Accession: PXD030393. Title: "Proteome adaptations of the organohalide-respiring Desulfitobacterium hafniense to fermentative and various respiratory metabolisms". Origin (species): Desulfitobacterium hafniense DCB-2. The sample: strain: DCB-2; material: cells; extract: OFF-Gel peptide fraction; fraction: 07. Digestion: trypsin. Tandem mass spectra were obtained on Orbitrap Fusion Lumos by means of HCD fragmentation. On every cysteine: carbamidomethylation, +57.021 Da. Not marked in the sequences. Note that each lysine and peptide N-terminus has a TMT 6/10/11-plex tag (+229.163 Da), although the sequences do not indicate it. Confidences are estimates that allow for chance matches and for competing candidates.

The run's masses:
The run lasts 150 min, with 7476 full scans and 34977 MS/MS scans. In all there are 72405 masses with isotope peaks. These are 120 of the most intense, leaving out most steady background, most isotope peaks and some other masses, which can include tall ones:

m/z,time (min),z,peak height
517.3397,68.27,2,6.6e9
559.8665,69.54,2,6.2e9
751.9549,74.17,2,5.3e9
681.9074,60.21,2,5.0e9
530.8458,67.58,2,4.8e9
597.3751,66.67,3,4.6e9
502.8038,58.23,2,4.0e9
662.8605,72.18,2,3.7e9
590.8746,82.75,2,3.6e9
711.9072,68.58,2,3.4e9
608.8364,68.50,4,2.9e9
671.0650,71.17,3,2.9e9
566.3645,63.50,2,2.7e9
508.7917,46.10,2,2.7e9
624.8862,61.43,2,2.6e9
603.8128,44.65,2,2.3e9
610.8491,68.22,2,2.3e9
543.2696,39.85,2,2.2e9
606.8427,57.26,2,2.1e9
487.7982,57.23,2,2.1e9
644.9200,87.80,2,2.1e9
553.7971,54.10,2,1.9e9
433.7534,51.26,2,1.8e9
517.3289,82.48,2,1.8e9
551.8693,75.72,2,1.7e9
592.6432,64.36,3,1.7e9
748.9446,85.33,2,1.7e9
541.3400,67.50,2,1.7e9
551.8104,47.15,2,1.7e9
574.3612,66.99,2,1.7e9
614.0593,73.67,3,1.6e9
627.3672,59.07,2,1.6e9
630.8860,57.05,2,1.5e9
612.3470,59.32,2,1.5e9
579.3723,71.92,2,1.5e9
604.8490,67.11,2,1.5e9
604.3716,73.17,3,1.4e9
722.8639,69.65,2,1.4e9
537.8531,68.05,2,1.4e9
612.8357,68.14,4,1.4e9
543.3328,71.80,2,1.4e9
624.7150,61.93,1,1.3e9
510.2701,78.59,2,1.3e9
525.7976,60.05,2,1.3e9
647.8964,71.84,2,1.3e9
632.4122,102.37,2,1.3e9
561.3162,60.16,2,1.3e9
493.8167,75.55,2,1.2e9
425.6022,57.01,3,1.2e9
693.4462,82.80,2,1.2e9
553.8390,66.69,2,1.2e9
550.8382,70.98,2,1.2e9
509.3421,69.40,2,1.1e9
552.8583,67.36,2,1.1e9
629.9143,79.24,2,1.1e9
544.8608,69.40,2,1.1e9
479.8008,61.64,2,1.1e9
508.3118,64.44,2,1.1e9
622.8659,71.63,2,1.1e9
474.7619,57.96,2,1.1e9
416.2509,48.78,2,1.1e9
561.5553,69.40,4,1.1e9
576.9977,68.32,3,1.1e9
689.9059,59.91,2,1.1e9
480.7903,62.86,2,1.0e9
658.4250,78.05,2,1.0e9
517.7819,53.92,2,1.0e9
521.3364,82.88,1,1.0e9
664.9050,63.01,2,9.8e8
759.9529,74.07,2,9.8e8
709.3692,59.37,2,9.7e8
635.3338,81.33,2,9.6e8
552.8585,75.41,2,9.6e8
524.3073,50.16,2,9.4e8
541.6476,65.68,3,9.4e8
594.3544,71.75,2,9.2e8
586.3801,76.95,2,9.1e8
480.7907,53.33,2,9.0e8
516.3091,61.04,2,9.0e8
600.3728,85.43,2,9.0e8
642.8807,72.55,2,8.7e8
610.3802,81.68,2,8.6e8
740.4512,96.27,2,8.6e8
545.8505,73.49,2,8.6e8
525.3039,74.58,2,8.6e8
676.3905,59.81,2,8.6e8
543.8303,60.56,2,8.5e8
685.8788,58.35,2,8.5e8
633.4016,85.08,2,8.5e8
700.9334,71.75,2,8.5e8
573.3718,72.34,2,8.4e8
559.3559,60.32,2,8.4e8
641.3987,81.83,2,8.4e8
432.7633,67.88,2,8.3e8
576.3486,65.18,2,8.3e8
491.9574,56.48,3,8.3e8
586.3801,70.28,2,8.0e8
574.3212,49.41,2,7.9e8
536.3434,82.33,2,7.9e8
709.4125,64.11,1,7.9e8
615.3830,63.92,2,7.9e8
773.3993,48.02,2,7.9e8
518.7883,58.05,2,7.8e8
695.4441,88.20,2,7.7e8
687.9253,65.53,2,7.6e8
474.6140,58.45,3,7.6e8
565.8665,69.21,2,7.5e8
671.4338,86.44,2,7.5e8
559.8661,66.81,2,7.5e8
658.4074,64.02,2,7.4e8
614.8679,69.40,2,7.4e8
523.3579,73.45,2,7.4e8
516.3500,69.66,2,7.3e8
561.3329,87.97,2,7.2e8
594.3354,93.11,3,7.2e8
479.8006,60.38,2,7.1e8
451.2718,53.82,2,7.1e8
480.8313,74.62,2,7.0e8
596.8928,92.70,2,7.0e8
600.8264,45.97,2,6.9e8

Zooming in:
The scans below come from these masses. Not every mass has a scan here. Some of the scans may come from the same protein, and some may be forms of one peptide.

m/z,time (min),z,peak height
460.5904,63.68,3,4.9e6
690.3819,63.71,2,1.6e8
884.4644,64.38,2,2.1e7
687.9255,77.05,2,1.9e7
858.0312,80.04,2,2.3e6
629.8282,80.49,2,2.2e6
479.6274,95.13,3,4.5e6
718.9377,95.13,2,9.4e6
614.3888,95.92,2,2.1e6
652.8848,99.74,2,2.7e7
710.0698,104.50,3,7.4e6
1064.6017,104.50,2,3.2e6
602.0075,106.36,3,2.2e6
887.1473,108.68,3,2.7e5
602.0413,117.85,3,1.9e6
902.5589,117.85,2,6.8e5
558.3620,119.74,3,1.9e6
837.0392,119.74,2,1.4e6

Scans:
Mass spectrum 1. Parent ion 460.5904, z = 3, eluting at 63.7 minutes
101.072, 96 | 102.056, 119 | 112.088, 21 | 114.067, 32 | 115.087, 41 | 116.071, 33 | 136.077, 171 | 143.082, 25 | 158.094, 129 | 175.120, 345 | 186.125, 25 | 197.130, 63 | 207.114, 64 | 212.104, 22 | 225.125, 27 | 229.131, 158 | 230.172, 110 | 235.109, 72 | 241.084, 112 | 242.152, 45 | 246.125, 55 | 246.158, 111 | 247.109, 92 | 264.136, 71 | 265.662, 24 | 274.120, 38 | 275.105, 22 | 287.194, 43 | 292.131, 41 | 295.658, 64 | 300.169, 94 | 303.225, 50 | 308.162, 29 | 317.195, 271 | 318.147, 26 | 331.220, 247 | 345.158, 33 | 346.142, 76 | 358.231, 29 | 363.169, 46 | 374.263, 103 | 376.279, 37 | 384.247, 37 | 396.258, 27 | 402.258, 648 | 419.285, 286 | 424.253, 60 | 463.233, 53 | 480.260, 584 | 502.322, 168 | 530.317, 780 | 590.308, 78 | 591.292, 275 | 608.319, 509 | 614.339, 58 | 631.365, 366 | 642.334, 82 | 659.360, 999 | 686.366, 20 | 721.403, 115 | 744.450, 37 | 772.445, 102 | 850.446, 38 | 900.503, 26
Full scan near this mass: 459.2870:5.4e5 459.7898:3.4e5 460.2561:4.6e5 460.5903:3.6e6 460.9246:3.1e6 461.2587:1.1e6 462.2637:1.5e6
Candidate: TAQELQYAAR, 0.99
Protein: Methyl-accepting chemotaxis sensory transducer (Dhaf_4362, B8FVG5)
Labelled peaks: 659.360 b4; 530.317 b3; 402.258 b2; 480.260 y4; 608.319 y5; 631.365 a4; 175.120 y1; 591.292 y5-NH3; 317.195 y3; 331.220 b1; 136.077 immonium Y; 502.322 a3; 229.131 y2-NH3; 158.094 y1-NH3; 102.056 immonium E; 721.403 y6; 246.158 y2; 230.172 whole tag; 374.263 a2; 772.445 b5; 101.072 immonium Q; 300.169 y3-NH3; 642.334 b4-NH3; 235.109 internal-YA; 264.136 internal-QY-CO; 207.114 internal-YA-CO; 463.233 y4-NH3; 303.225 a1; 363.169 internal-QYA; 242.152 internal-LQ; 292.131 internal-QY; 115.087 internal-AA-CO; 850.446 y7; 384.247 b2-H2O; 744.450 a5; 900.503 b6; 143.082 internal-AA; 112.088 immonium R-NH3

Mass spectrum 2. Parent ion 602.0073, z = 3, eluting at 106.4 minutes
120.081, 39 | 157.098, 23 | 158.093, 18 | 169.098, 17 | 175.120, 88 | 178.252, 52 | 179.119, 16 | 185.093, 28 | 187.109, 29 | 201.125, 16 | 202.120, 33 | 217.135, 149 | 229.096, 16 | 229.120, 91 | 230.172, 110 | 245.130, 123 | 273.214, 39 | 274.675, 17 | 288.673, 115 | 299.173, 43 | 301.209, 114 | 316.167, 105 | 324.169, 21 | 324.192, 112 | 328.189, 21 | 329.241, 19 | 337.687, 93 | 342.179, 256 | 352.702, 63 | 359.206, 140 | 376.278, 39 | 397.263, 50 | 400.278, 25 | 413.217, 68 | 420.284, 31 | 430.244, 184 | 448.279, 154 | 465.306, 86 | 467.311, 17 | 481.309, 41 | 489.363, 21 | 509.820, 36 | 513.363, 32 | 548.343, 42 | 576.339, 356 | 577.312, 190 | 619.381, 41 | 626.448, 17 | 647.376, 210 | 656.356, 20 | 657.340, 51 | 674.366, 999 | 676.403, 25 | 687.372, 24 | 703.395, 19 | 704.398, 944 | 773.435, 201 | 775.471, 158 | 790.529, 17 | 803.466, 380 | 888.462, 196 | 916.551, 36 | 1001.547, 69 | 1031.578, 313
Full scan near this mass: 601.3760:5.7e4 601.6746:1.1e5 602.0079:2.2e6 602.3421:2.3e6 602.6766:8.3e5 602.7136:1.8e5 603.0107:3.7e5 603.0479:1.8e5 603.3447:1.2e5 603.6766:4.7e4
Candidate: AFQAGVIDVPFAPSR, 0.99
Protein: Glutamate mutase epsilon subunit (glmE, Q24SG9)
Labelled peaks: 674.366 y6; 704.398 b5; 803.466 b6; 576.339 b3; 1031.578 b8; 342.179 y3-NH3; 647.376 b4; 773.435 y7; 888.462 y8; 577.312 y5; 430.244 y4; 775.471 a6; 448.279 b2; 217.135 internal-PF-CO; 359.206 y3; 245.130 internal-PF; 301.209 b1; 230.172 whole tag; 316.167 internal-PFA; 337.687 y6(2+); 229.120 internal-ID; 175.120 y1; 1001.547 y9; 413.217 y4-NH3; 657.340 y6-NH3; 548.343 a3; 619.381 a4; 120.081 immonium F; 273.214 a1; 916.551 b7; 420.284 a2; 185.093 internal-PS; 676.403 a5; 687.372 b5-NH3; 157.098 internal-GV; 328.189 internal-VID; 656.356 y6-H2O; 158.093 y1-NH3; 169.098 internal-AP; 201.125 internal-ID-CO

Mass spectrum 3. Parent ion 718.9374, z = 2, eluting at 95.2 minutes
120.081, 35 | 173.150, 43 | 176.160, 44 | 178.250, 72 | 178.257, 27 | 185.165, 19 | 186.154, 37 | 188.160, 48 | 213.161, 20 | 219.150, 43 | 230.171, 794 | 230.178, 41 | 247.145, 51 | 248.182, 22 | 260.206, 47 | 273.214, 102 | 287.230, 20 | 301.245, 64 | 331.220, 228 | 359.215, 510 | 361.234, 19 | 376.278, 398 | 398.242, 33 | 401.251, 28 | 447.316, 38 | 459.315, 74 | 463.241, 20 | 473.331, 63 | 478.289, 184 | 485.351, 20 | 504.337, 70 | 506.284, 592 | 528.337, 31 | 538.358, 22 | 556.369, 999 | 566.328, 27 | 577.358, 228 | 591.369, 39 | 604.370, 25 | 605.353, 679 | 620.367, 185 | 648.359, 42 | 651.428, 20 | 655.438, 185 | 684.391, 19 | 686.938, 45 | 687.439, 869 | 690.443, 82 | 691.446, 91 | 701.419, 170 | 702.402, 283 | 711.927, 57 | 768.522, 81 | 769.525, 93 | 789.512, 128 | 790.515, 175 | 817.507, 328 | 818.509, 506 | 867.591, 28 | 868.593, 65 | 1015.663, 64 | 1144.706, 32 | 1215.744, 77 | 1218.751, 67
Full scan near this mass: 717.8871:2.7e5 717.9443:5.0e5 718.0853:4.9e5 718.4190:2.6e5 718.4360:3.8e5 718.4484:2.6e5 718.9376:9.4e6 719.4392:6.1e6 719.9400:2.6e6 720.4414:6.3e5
Candidate: EFVLVPM(ox)K, 0.90
Protein: Porphobilinogen deaminase (hemC, B8G2M2)
Labelled peaks: 556.369 y3-CH4SO; 230.171 whole tag; 605.353 b3; 506.284 b2; 359.215 b1; 376.278 y1; 817.507 b5; 577.358 a3; 331.220 a1; 655.438 y4-CH4SO; 620.367 y3; 478.289 a2; 789.512 a5; 768.522 y5-CH4SO; 459.315 y2-CH4SO; 686.938 p-CH4SO(2+); 120.081 immonium F; 867.591 y6-CH4SO

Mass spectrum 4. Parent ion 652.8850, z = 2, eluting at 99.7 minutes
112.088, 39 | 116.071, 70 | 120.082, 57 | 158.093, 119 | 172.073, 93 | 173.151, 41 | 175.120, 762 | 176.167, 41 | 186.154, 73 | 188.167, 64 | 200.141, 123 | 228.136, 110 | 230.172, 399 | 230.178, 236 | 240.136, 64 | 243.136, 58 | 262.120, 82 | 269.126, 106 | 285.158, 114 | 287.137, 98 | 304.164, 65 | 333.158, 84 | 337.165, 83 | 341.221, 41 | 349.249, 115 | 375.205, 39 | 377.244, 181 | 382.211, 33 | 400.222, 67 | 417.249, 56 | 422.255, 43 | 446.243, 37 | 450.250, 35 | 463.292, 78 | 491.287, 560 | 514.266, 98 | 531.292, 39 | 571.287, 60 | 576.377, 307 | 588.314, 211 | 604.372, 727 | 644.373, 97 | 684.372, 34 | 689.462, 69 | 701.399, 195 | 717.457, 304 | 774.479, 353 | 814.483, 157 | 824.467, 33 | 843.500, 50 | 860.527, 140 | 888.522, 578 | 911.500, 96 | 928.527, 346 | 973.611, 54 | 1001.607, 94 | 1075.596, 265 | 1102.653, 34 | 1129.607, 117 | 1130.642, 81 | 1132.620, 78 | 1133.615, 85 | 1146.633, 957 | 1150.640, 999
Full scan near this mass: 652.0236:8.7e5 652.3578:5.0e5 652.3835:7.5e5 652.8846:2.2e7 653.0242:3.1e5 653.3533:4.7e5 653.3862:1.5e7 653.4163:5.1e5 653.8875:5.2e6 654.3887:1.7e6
Candidate: FNLIGNLER, 0.99
Protein: Iron-containing alcohol dehydrogenase (Dhaf_0514, B8FUT5)
Labelled peaks: 175.120 y1; 604.372 b3; 888.522 b6; 491.287 b2; 230.172 whole tag; 774.479 b5; 928.527 y8; 576.377 a3; 717.457 b4; 588.314 y5; 701.399 y6; 377.244 b1; 814.483 y7; 860.527 a6; 200.141 internal-NL-CO; 158.093 y1-NH3; 349.249 a1; 285.158 internal-IGN; 228.136 internal-NL; 287.137 y2-NH3; 514.266 y4-NH3; 644.373 p-NH3(2+); 911.500 y8-NH3; 1001.607 b7; 172.073 internal-GN; 1130.642 b8; 463.292 a2; 689.462 a4; 400.222 y3-NH3; 304.164 y2; 571.287 y5-NH3; 243.136 internal-LE; 120.082 immonium F; 417.249 y3; 973.611 a7; 341.221 internal-NLI; 112.088 immonium R-NH3; 531.292 y4; 1102.653 a8; 684.372 y6-NH3

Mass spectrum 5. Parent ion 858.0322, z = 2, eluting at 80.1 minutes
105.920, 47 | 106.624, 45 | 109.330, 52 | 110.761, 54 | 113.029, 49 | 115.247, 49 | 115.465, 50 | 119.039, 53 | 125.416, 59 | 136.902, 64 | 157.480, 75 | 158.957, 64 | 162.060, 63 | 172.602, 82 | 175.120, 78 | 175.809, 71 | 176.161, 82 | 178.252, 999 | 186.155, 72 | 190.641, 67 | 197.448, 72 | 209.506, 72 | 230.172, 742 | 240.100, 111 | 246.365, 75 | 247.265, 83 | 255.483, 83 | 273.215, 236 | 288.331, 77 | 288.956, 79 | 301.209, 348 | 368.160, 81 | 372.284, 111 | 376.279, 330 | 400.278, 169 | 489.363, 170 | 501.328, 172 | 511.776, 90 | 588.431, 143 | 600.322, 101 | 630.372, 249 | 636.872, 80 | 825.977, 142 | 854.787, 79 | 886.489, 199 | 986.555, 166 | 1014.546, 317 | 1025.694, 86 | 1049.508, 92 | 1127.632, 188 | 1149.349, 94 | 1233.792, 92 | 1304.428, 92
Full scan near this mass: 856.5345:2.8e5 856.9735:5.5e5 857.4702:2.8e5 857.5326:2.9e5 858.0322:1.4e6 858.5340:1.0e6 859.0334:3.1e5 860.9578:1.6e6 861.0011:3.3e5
Candidate: AVTEQQQIVLK, 0.99
Protein: Porphobilinogen deaminase (hemC, B8G2M2)
Labelled peaks: 230.172 whole tag; 301.209 b1; 376.279 y1; 1014.546 b7; 630.372 b4; 273.215 a1; 886.489 b6; 1127.632 b8; 501.328 b3; 489.363 y2; 400.278 b2; 986.555 a7; 588.431 y3; 372.284 a2

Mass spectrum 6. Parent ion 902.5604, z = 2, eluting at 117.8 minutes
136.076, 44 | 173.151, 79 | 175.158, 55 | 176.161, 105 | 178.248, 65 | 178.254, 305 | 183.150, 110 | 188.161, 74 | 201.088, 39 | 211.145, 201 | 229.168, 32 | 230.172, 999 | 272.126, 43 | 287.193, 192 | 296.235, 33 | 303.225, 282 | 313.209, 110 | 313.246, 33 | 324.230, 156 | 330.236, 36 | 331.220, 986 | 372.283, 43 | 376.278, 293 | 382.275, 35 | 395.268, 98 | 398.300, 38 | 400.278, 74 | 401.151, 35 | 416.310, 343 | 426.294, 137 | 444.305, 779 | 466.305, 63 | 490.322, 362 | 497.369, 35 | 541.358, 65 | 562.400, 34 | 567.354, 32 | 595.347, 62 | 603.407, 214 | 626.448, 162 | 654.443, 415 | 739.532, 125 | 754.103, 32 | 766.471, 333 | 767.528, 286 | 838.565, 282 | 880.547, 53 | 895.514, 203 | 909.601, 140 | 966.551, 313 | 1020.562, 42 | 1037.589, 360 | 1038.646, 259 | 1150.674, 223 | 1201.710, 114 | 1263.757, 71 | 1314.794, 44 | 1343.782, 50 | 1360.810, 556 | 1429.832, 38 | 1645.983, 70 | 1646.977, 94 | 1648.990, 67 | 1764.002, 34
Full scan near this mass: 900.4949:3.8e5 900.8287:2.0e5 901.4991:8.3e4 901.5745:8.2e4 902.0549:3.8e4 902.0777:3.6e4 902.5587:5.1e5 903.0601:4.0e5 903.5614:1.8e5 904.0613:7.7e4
Candidate: TLPLLAAEYLNK, 0.99
Protein: a variant or close relative of Glutamate mutase epsilon subunit (glmE, Q24SG9)
Labelled peaks: 230.172 whole tag; 331.220 b1; 444.305 b2; 1360.810 y10; 654.443 b4; 490.322 y2; 1037.589 y7; 416.310 a2; 766.471 y4; 966.551 y6; 376.278 y1; 767.528 b5; 838.565 b6; 303.225 a1; 1038.646 b8; 1150.674 y8; 603.407 y3; 895.514 y5; 211.145 internal-LP; 626.448 a4; 324.230 internal-LPL; 909.601 b7; 426.294 b2-H2O; 739.532 a5; 1201.710 b9; 183.150 internal-LP-CO; 395.268 internal-PLLA; 1263.757 y9; 541.358 b3; 466.305 internal-PLLAA; 595.347 internal-PLLAAE; 1343.782 y10-NH3; 136.076 immonium Y; 1314.794 b10; 272.126 internal-AAE; 1020.562 y7-NH3; 201.088 internal-AE

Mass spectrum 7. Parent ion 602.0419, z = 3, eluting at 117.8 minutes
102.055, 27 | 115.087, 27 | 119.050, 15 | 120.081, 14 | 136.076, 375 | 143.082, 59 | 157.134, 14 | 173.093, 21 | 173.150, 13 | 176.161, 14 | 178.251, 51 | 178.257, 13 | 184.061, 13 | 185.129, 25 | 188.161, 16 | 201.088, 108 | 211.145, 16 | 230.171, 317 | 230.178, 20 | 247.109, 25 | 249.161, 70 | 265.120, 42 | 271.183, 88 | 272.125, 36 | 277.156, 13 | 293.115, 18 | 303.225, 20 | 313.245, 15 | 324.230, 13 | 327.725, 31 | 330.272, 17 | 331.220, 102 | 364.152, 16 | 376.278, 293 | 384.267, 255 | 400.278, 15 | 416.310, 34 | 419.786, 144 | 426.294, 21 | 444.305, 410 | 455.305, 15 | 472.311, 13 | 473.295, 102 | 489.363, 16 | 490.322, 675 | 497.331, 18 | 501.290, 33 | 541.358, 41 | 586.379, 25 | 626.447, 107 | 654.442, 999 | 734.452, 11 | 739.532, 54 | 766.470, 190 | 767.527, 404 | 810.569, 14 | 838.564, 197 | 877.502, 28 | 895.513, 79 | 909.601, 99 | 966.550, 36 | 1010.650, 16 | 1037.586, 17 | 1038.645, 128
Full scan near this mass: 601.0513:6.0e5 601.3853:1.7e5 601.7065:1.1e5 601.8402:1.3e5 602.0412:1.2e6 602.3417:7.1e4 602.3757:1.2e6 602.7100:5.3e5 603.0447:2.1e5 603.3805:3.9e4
Same neutral mass as scan 6, at another charge and at about the same time. Recurring here: that scan's b7, b8, y1, y2, y4, y5, y6 and y7.
Candidate: TLPLLAAEYLNK, 0.99
Protein: a variant or close relative of Glutamate mutase epsilon subunit (glmE, Q24SG9)
Labelled peaks: 654.442 b4; 490.322 y2; 444.305 b2; 767.527 b5; 136.076 immonium Y; 230.171 whole tag; 376.278 y1; 838.564 b6; 766.470 y4; 1038.645 b8; 201.088 internal-AE; 626.447 a4; 473.295 y2-NH3; 331.220 b1; 909.601 b7; 895.513 y5; 249.161 internal-YL-CO; 143.082 internal-AA; 739.532 a5; 265.120 internal-EY-CO; 541.358 b3; 966.550 y6; 272.125 internal-AAE; 416.310 a2; 877.502 y5-H2O; 115.087 internal-AA-CO; 102.055 immonium E; 586.379 y3-NH3; 185.129 internal-LA; 426.294 b2-H2O; 173.093 internal-AE-CO; 303.225 a1; 293.115 internal-EY; 1037.586 y7; 211.145 internal-LP; 1010.650 a8; 364.152 internal-AEY; 157.134 internal-LA-CO; 810.569 a6; 324.230 internal-LPL; 472.311 y2-H2O; 277.156 internal-YL

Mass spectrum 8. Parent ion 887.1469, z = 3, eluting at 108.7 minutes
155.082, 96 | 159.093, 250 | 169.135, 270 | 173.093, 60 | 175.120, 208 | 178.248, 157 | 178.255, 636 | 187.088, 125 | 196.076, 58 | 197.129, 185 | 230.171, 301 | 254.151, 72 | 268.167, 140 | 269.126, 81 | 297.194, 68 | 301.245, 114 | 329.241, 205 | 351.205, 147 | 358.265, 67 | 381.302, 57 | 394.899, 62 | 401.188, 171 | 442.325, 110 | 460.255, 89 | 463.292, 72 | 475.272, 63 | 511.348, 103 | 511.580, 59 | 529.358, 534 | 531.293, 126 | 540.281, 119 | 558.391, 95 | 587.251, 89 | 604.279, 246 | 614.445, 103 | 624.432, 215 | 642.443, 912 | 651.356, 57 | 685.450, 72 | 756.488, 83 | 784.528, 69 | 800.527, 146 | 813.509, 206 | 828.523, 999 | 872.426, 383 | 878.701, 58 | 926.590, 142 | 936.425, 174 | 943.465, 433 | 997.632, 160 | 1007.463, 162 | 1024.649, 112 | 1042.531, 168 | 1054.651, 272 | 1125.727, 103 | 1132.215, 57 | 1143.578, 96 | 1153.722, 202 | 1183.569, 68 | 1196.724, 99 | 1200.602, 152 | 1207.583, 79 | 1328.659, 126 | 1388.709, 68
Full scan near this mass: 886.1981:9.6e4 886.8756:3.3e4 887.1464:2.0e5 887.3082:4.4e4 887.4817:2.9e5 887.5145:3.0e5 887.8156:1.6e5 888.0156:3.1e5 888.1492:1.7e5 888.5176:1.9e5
Candidate: VISIWPVATAQGTVAGSNM(ox)AGVER, 0.99
Protein: FAD-dependent pyridine nucleotide-disulphide oxidoreductase (Dhaf_3154, B8G1C4)
Labelled peaks: 828.523 b5; 642.443 b4; 529.358 b3; 943.465 y10-CH4SO; 872.426 y9-CH4SO; 230.171 whole tag; 169.135 internal-PV-CO; 159.093 immonium W; 624.432 b4-H2O; 175.120 y1; 329.241 b1; 197.129 internal-PV; 936.425 y9; 1042.531 y11-CH4SO; 1007.463 y10; 1200.602 y13-CH4SO; 800.527 a5; 268.167 internal-PVA; 1328.659 y14-CH4SO; 531.293 y5; 301.245 a1; 1024.649 b7; 442.325 b2; 511.348 b3-H2O; 614.445 a4; 1196.724 b9; 155.082 internal-AT-H2O; 1143.578 y12-CH4SO; 460.255 y4; 1207.583 y12; 173.093 internal-AT

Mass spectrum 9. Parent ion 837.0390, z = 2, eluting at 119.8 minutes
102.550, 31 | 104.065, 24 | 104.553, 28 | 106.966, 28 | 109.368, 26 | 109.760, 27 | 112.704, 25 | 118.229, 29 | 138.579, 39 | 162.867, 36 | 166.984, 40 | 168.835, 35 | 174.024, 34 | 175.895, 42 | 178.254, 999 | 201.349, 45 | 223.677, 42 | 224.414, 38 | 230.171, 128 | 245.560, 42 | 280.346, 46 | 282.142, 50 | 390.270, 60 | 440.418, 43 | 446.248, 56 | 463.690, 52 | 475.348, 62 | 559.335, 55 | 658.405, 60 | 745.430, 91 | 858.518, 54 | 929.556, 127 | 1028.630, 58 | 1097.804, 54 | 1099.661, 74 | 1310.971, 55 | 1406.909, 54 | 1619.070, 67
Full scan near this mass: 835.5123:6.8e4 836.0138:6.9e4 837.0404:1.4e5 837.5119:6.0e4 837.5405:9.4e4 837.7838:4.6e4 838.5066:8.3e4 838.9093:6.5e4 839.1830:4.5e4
Candidate: ESLVSLAVAVVK, 0.99
Protein: Uncharacterized protein (Dhaf_1041, B8FZM7)
Labelled peaks: 230.171 whole tag; 929.556 b7; 745.430 b5; 1099.661 b9; 475.348 y2; 658.405 b4; 1028.630 b8; 446.248 b2; 559.335 b3; 858.518 b6

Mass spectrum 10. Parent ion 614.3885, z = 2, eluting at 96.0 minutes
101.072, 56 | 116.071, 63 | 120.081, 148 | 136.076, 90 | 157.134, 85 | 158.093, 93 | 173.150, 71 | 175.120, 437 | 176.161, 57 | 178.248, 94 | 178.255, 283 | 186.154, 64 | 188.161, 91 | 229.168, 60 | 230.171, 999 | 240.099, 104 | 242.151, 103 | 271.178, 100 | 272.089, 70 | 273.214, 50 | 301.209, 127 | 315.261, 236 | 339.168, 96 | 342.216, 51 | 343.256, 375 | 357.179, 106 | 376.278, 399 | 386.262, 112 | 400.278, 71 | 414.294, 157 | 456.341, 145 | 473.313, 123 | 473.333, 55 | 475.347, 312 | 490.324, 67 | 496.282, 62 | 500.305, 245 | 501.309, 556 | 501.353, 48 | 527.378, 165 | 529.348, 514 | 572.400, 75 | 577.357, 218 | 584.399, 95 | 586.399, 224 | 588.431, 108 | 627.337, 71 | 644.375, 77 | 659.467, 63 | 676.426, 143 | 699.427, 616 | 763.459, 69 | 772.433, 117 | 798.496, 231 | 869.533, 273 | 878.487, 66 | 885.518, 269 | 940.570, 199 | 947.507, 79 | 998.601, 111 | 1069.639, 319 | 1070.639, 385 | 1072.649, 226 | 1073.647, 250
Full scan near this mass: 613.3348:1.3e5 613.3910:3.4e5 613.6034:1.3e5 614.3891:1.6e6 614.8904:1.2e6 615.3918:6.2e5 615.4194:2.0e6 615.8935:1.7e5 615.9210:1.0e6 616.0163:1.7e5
Candidate: LLQDVAAIR, 0.99
Protein: Glutamate mutase epsilon subunit (glmE, Q24SG9)
Labelled peaks: 230.171 whole tag; 699.427 b4; 529.348 y5; 175.120 y1; 343.256 b1; 869.533 b6; 885.518 y8; 315.261 a1; 798.496 b5; 940.570 b7; 456.341 b2; 772.433 y7; 357.179 internal-LQD; 242.151 internal-VAA; 271.178 y2-NH3; 584.399 b3; 158.093 y1-NH3; 644.375 y6; 101.072 immonium Q; 342.216 y3-NH3

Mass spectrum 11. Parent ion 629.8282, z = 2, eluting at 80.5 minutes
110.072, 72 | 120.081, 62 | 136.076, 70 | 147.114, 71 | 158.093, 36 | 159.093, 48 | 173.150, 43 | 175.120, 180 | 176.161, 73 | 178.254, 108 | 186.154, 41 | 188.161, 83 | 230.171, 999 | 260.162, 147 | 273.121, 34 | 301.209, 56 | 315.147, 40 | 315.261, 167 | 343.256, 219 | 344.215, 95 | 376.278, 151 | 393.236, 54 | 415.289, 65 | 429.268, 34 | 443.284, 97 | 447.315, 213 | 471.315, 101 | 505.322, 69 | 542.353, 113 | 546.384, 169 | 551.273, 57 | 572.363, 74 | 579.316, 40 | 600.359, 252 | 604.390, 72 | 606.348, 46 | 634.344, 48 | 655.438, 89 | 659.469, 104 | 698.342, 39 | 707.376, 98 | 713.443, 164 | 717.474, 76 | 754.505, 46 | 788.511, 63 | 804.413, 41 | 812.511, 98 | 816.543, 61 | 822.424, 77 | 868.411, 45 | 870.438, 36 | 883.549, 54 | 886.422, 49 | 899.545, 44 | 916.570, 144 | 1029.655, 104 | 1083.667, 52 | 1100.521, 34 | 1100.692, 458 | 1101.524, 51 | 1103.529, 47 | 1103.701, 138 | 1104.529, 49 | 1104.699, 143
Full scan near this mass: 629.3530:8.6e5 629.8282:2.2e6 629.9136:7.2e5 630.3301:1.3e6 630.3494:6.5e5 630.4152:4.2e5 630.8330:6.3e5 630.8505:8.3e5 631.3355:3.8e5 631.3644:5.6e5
Candidate: YWQYVDR, 0.90
Protein: Glutamate mutase epsilon subunit (glmE, Q24SG9)
Labelled peaks: 230.171 whole tag; 175.120 y1; 707.376 b3; 136.076 immonium Y; 393.236 b1; 159.093 immonium W; 579.316 b2; 158.093 y1-NH3; 870.438 b4; 273.121 y2-NH3

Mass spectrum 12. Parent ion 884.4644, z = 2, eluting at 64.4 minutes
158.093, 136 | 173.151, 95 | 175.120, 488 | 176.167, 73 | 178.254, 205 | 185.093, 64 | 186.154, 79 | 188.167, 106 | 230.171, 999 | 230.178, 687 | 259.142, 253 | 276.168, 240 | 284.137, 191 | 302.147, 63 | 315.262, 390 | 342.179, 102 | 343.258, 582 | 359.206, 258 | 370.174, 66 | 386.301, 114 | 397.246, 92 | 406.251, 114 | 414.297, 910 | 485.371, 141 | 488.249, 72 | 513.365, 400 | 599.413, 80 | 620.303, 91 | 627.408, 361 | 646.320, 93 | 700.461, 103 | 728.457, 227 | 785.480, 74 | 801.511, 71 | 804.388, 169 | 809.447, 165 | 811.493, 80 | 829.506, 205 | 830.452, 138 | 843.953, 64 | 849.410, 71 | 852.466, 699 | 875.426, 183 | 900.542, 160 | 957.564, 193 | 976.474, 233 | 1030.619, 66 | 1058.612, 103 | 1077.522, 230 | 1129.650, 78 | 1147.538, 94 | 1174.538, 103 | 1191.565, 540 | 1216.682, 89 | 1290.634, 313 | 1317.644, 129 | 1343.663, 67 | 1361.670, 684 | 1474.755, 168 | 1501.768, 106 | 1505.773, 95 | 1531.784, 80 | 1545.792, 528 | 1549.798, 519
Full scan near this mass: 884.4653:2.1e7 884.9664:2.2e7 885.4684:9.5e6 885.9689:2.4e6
Candidate: IAVNTTAGTASEM(ox)TR, 0.99
Protein: Iron-containing alcohol dehydrogenase (Dhaf_0514, B8FUT5)
Labelled peaks: 230.171 whole tag; 414.297 b2; 852.466 p-CH4SO(2+); 1361.670 y14-CH4SO; 343.258 b1; 1191.565 y12-CH4SO; 175.120 y1; 513.365 b3; 315.262 a1; 627.408 b4; 1290.634 y13-CH4SO; 359.206 y3-CH4SO; 259.142 y2-NH3; 276.168 y2; 976.474 y10-CH4SO; 1077.522 y11-CH4SO; 728.457 b5; 829.506 b6; 957.564 b8; 875.426 y9-CH4SO; 804.388 y8-CH4SO; 1474.755 b13-H2O; 900.542 b7; 485.371 a3; 158.093 y1-NH3; 386.301 a2; 700.461 a5; 1058.612 b9; 646.320 y6-CH4SO; 1216.682 b11; 811.493 b6-H2O; 599.413 a4; 1129.650 b10; 488.249 y4-CH4SO; 801.511 a6; 1030.619 a9

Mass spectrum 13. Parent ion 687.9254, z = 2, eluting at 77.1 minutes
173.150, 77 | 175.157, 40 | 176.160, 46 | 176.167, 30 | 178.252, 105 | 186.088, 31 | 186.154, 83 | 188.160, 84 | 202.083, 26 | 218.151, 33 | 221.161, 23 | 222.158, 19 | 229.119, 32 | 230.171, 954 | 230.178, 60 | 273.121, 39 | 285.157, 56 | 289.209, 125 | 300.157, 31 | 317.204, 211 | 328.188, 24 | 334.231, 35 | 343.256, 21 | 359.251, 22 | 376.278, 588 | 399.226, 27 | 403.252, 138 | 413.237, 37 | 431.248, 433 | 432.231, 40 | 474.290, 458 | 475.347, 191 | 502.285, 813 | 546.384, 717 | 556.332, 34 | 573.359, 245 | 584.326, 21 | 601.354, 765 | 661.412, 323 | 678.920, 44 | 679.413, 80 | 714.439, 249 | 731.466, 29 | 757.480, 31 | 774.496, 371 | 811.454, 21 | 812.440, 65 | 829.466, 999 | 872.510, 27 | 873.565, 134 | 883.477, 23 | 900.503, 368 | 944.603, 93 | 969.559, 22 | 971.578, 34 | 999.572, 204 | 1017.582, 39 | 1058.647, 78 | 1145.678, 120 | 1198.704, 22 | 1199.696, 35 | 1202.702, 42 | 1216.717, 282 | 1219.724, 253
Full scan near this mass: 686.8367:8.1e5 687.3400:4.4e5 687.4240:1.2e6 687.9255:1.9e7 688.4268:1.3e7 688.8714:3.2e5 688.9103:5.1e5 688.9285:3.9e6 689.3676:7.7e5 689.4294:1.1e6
Candidate: SVVENAAVK, 0.20; else VSVENAAVK, 0.15
Labelled peaks (top candidate): 829.466 b6; 230.171 whole tag; 546.384 y3; 376.278 y1; 900.503 b7; 714.439 y5-NH3; 317.204 b1; 999.572 b8; 475.347 y2; 289.209 a1; 679.413 p-NH3(2+); 1058.647 y8; 812.440 b6-NH3; 678.920 p-H2O(2+); 971.578 a8; 731.466 y5; 872.510 a7; 328.188 internal-VVE; 883.477 b7-NH3; 359.251 y1-NH3; 811.454 b6-H2O

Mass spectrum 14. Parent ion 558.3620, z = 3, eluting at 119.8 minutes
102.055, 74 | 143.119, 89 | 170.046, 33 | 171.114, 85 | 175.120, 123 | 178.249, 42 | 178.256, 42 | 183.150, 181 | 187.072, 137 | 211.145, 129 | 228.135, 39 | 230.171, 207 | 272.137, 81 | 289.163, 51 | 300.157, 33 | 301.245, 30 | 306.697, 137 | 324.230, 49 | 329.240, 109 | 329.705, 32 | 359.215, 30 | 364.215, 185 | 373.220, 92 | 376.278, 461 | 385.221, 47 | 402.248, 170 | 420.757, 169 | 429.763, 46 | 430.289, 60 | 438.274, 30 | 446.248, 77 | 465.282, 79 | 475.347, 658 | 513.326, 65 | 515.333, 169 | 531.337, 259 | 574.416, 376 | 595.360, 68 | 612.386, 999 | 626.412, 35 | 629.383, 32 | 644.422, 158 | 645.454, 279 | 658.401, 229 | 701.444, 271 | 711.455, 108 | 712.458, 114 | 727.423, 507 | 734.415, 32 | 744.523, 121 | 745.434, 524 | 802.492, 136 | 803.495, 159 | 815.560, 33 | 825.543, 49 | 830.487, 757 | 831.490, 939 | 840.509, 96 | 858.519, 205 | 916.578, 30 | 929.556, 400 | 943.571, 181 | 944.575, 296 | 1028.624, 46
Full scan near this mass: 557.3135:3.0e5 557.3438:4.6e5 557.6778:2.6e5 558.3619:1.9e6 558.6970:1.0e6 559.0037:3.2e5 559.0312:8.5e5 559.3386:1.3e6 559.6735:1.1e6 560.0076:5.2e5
The same neutral mass as scan 9, at another charge and at about the same time. Recurring here: that scan's b2, b4, b5, b6, b7, b8 and y2.
Candidate: ESLVSLAVAVVK, 0.99
Protein: Uncharacterized protein (Dhaf_1041, B8FZM7)
Labelled peaks: 475.347 y2; 745.434 b5; 727.423 b5-H2O; 376.278 y1; 929.556 b7; 574.416 y3; 645.454 y4; 531.337 a3; 658.401 b4; 230.171 whole tag; 858.519 b6; 744.523 y5; 840.509 b6-H2O; 446.248 b2; 102.055 immonium E; 1028.624 b8; 815.560 y6; 359.215 b1

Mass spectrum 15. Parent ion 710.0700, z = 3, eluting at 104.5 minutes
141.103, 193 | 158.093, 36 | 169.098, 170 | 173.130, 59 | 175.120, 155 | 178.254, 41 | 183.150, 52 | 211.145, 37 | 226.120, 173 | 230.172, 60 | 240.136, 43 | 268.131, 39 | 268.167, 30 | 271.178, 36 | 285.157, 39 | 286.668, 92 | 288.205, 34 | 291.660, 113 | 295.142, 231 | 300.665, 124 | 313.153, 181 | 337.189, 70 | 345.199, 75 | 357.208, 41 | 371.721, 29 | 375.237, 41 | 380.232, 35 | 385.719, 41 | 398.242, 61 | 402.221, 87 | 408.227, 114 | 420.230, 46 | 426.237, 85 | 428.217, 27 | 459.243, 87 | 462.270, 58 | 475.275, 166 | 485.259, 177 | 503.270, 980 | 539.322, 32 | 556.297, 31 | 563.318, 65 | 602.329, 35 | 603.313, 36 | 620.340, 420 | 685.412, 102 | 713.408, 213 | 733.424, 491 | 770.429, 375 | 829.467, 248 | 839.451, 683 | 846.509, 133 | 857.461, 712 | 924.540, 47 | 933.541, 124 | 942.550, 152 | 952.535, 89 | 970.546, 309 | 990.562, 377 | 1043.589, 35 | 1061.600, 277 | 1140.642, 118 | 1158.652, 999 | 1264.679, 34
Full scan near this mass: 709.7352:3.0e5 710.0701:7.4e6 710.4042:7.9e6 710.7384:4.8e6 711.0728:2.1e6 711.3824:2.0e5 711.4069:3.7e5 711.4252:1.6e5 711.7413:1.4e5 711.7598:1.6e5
Candidate: DGTPLGSLPAGSIIGTSSLR, 0.99
Protein: Porphobilinogen deaminase (hemC, B8G2M2)
Labelled peaks: 1158.652 y12; 503.270 b3; 857.461 b7; 839.451 b7-H2O; 733.424 y7; 620.340 y6; 990.562 y10; 770.429 b6; 970.546 b8; 1061.600 y11; 829.467 a7; 713.408 b5; 141.103 internal-PA-CO; 313.153 internal-PAGS; 485.259 b3-H2O; 226.120 internal-PAG; 169.098 internal-PA; 475.275 a3; 175.120 y1; 942.550 a8; 846.509 y8; 933.541 y9; 1140.642 y12-H2O; 685.412 a5; 952.535 b8-H2O; 402.221 b2; 426.237 internal-PAGSI; 345.199 b1; 563.318 y5; 230.172 whole tag; 462.270 y4; 183.150 internal-PL-CO; 375.237 y3; 211.145 internal-PL; 271.178 y2-NH3; 603.313 y6-NH3; 158.093 y1-NH3; 1043.589 y11-H2O; 602.329 y6-H2O; 1264.679 b12-H2O; 288.205 y2; 539.322 internal-PAGSII; 268.167 internal-PLG

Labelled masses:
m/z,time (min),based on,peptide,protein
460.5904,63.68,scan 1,TAQELQYAAR,Methyl-accepting chemotaxis sensory transducer (B8FVG5)
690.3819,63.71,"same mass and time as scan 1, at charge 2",TAQELQYAAR,Methyl-accepting chemotaxis sensory transducer (B8FVG5)
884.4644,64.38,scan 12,IAVNTTAGTASEM(ox)TR,Iron-containing alcohol dehydrogenase (B8FUT5)
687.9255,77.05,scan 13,SVVENAAVK (only a guess),-
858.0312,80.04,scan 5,AVTEQQQIVLK,hemC
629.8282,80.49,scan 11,YWQYVDR,glmE
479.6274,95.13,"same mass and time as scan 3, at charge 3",EFVLVPM(ox)K,hemC
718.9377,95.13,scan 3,EFVLVPM(ox)K,hemC
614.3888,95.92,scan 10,LLQDVAAIR,glmE
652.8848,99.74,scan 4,FNLIGNLER,Iron-containing alcohol dehydrogenase (B8FUT5)
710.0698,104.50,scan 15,DGTPLGSLPAGSIIGTSSLR,hemC
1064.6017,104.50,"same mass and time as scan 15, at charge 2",DGTPLGSLPAGSIIGTSSLR,hemC
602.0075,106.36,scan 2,AFQAGVIDVPFAPSR,glmE
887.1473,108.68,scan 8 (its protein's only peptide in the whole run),VISIWPVATAQGTVAGSNM(ox)AGVER,FAD-dependent pyridine nucleotide-disulphide oxidoreductase (B8G1C4) (rests on one peptide)
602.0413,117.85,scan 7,TLPLLAAEYLNK,a variant or close relative of glmE
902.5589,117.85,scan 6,TLPLLAAEYLNK,a variant or close relative of glmE
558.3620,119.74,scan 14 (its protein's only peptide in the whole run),ESLVSLAVAVVK,Uncharacterized protein (B8FZM7) (rests on one peptide)
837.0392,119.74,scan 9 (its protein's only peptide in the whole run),ESLVSLAVAVVK,Uncharacterized protein (B8FZM7) (rests on one peptide)

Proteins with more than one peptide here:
- Scans 2, 6, 7, 10 and 11: 4 peptides of Glutamate mutase epsilon subunit (glmE, Q24SG9) or of its close relatives.
- Scans 3, 5 and 15: 3 peptides of Porphobilinogen deaminase (hemC, B8G2M2). These scans cover residues 33-40, 110-129 and 248-258 of its 308 residues.
- Scans 4 and 12: 2 peptides of Iron-containing alcohol dehydrogenase (Dhaf_0514, B8FUT5). These scans cover residues 138-152 and 295-303 of its 387 residues.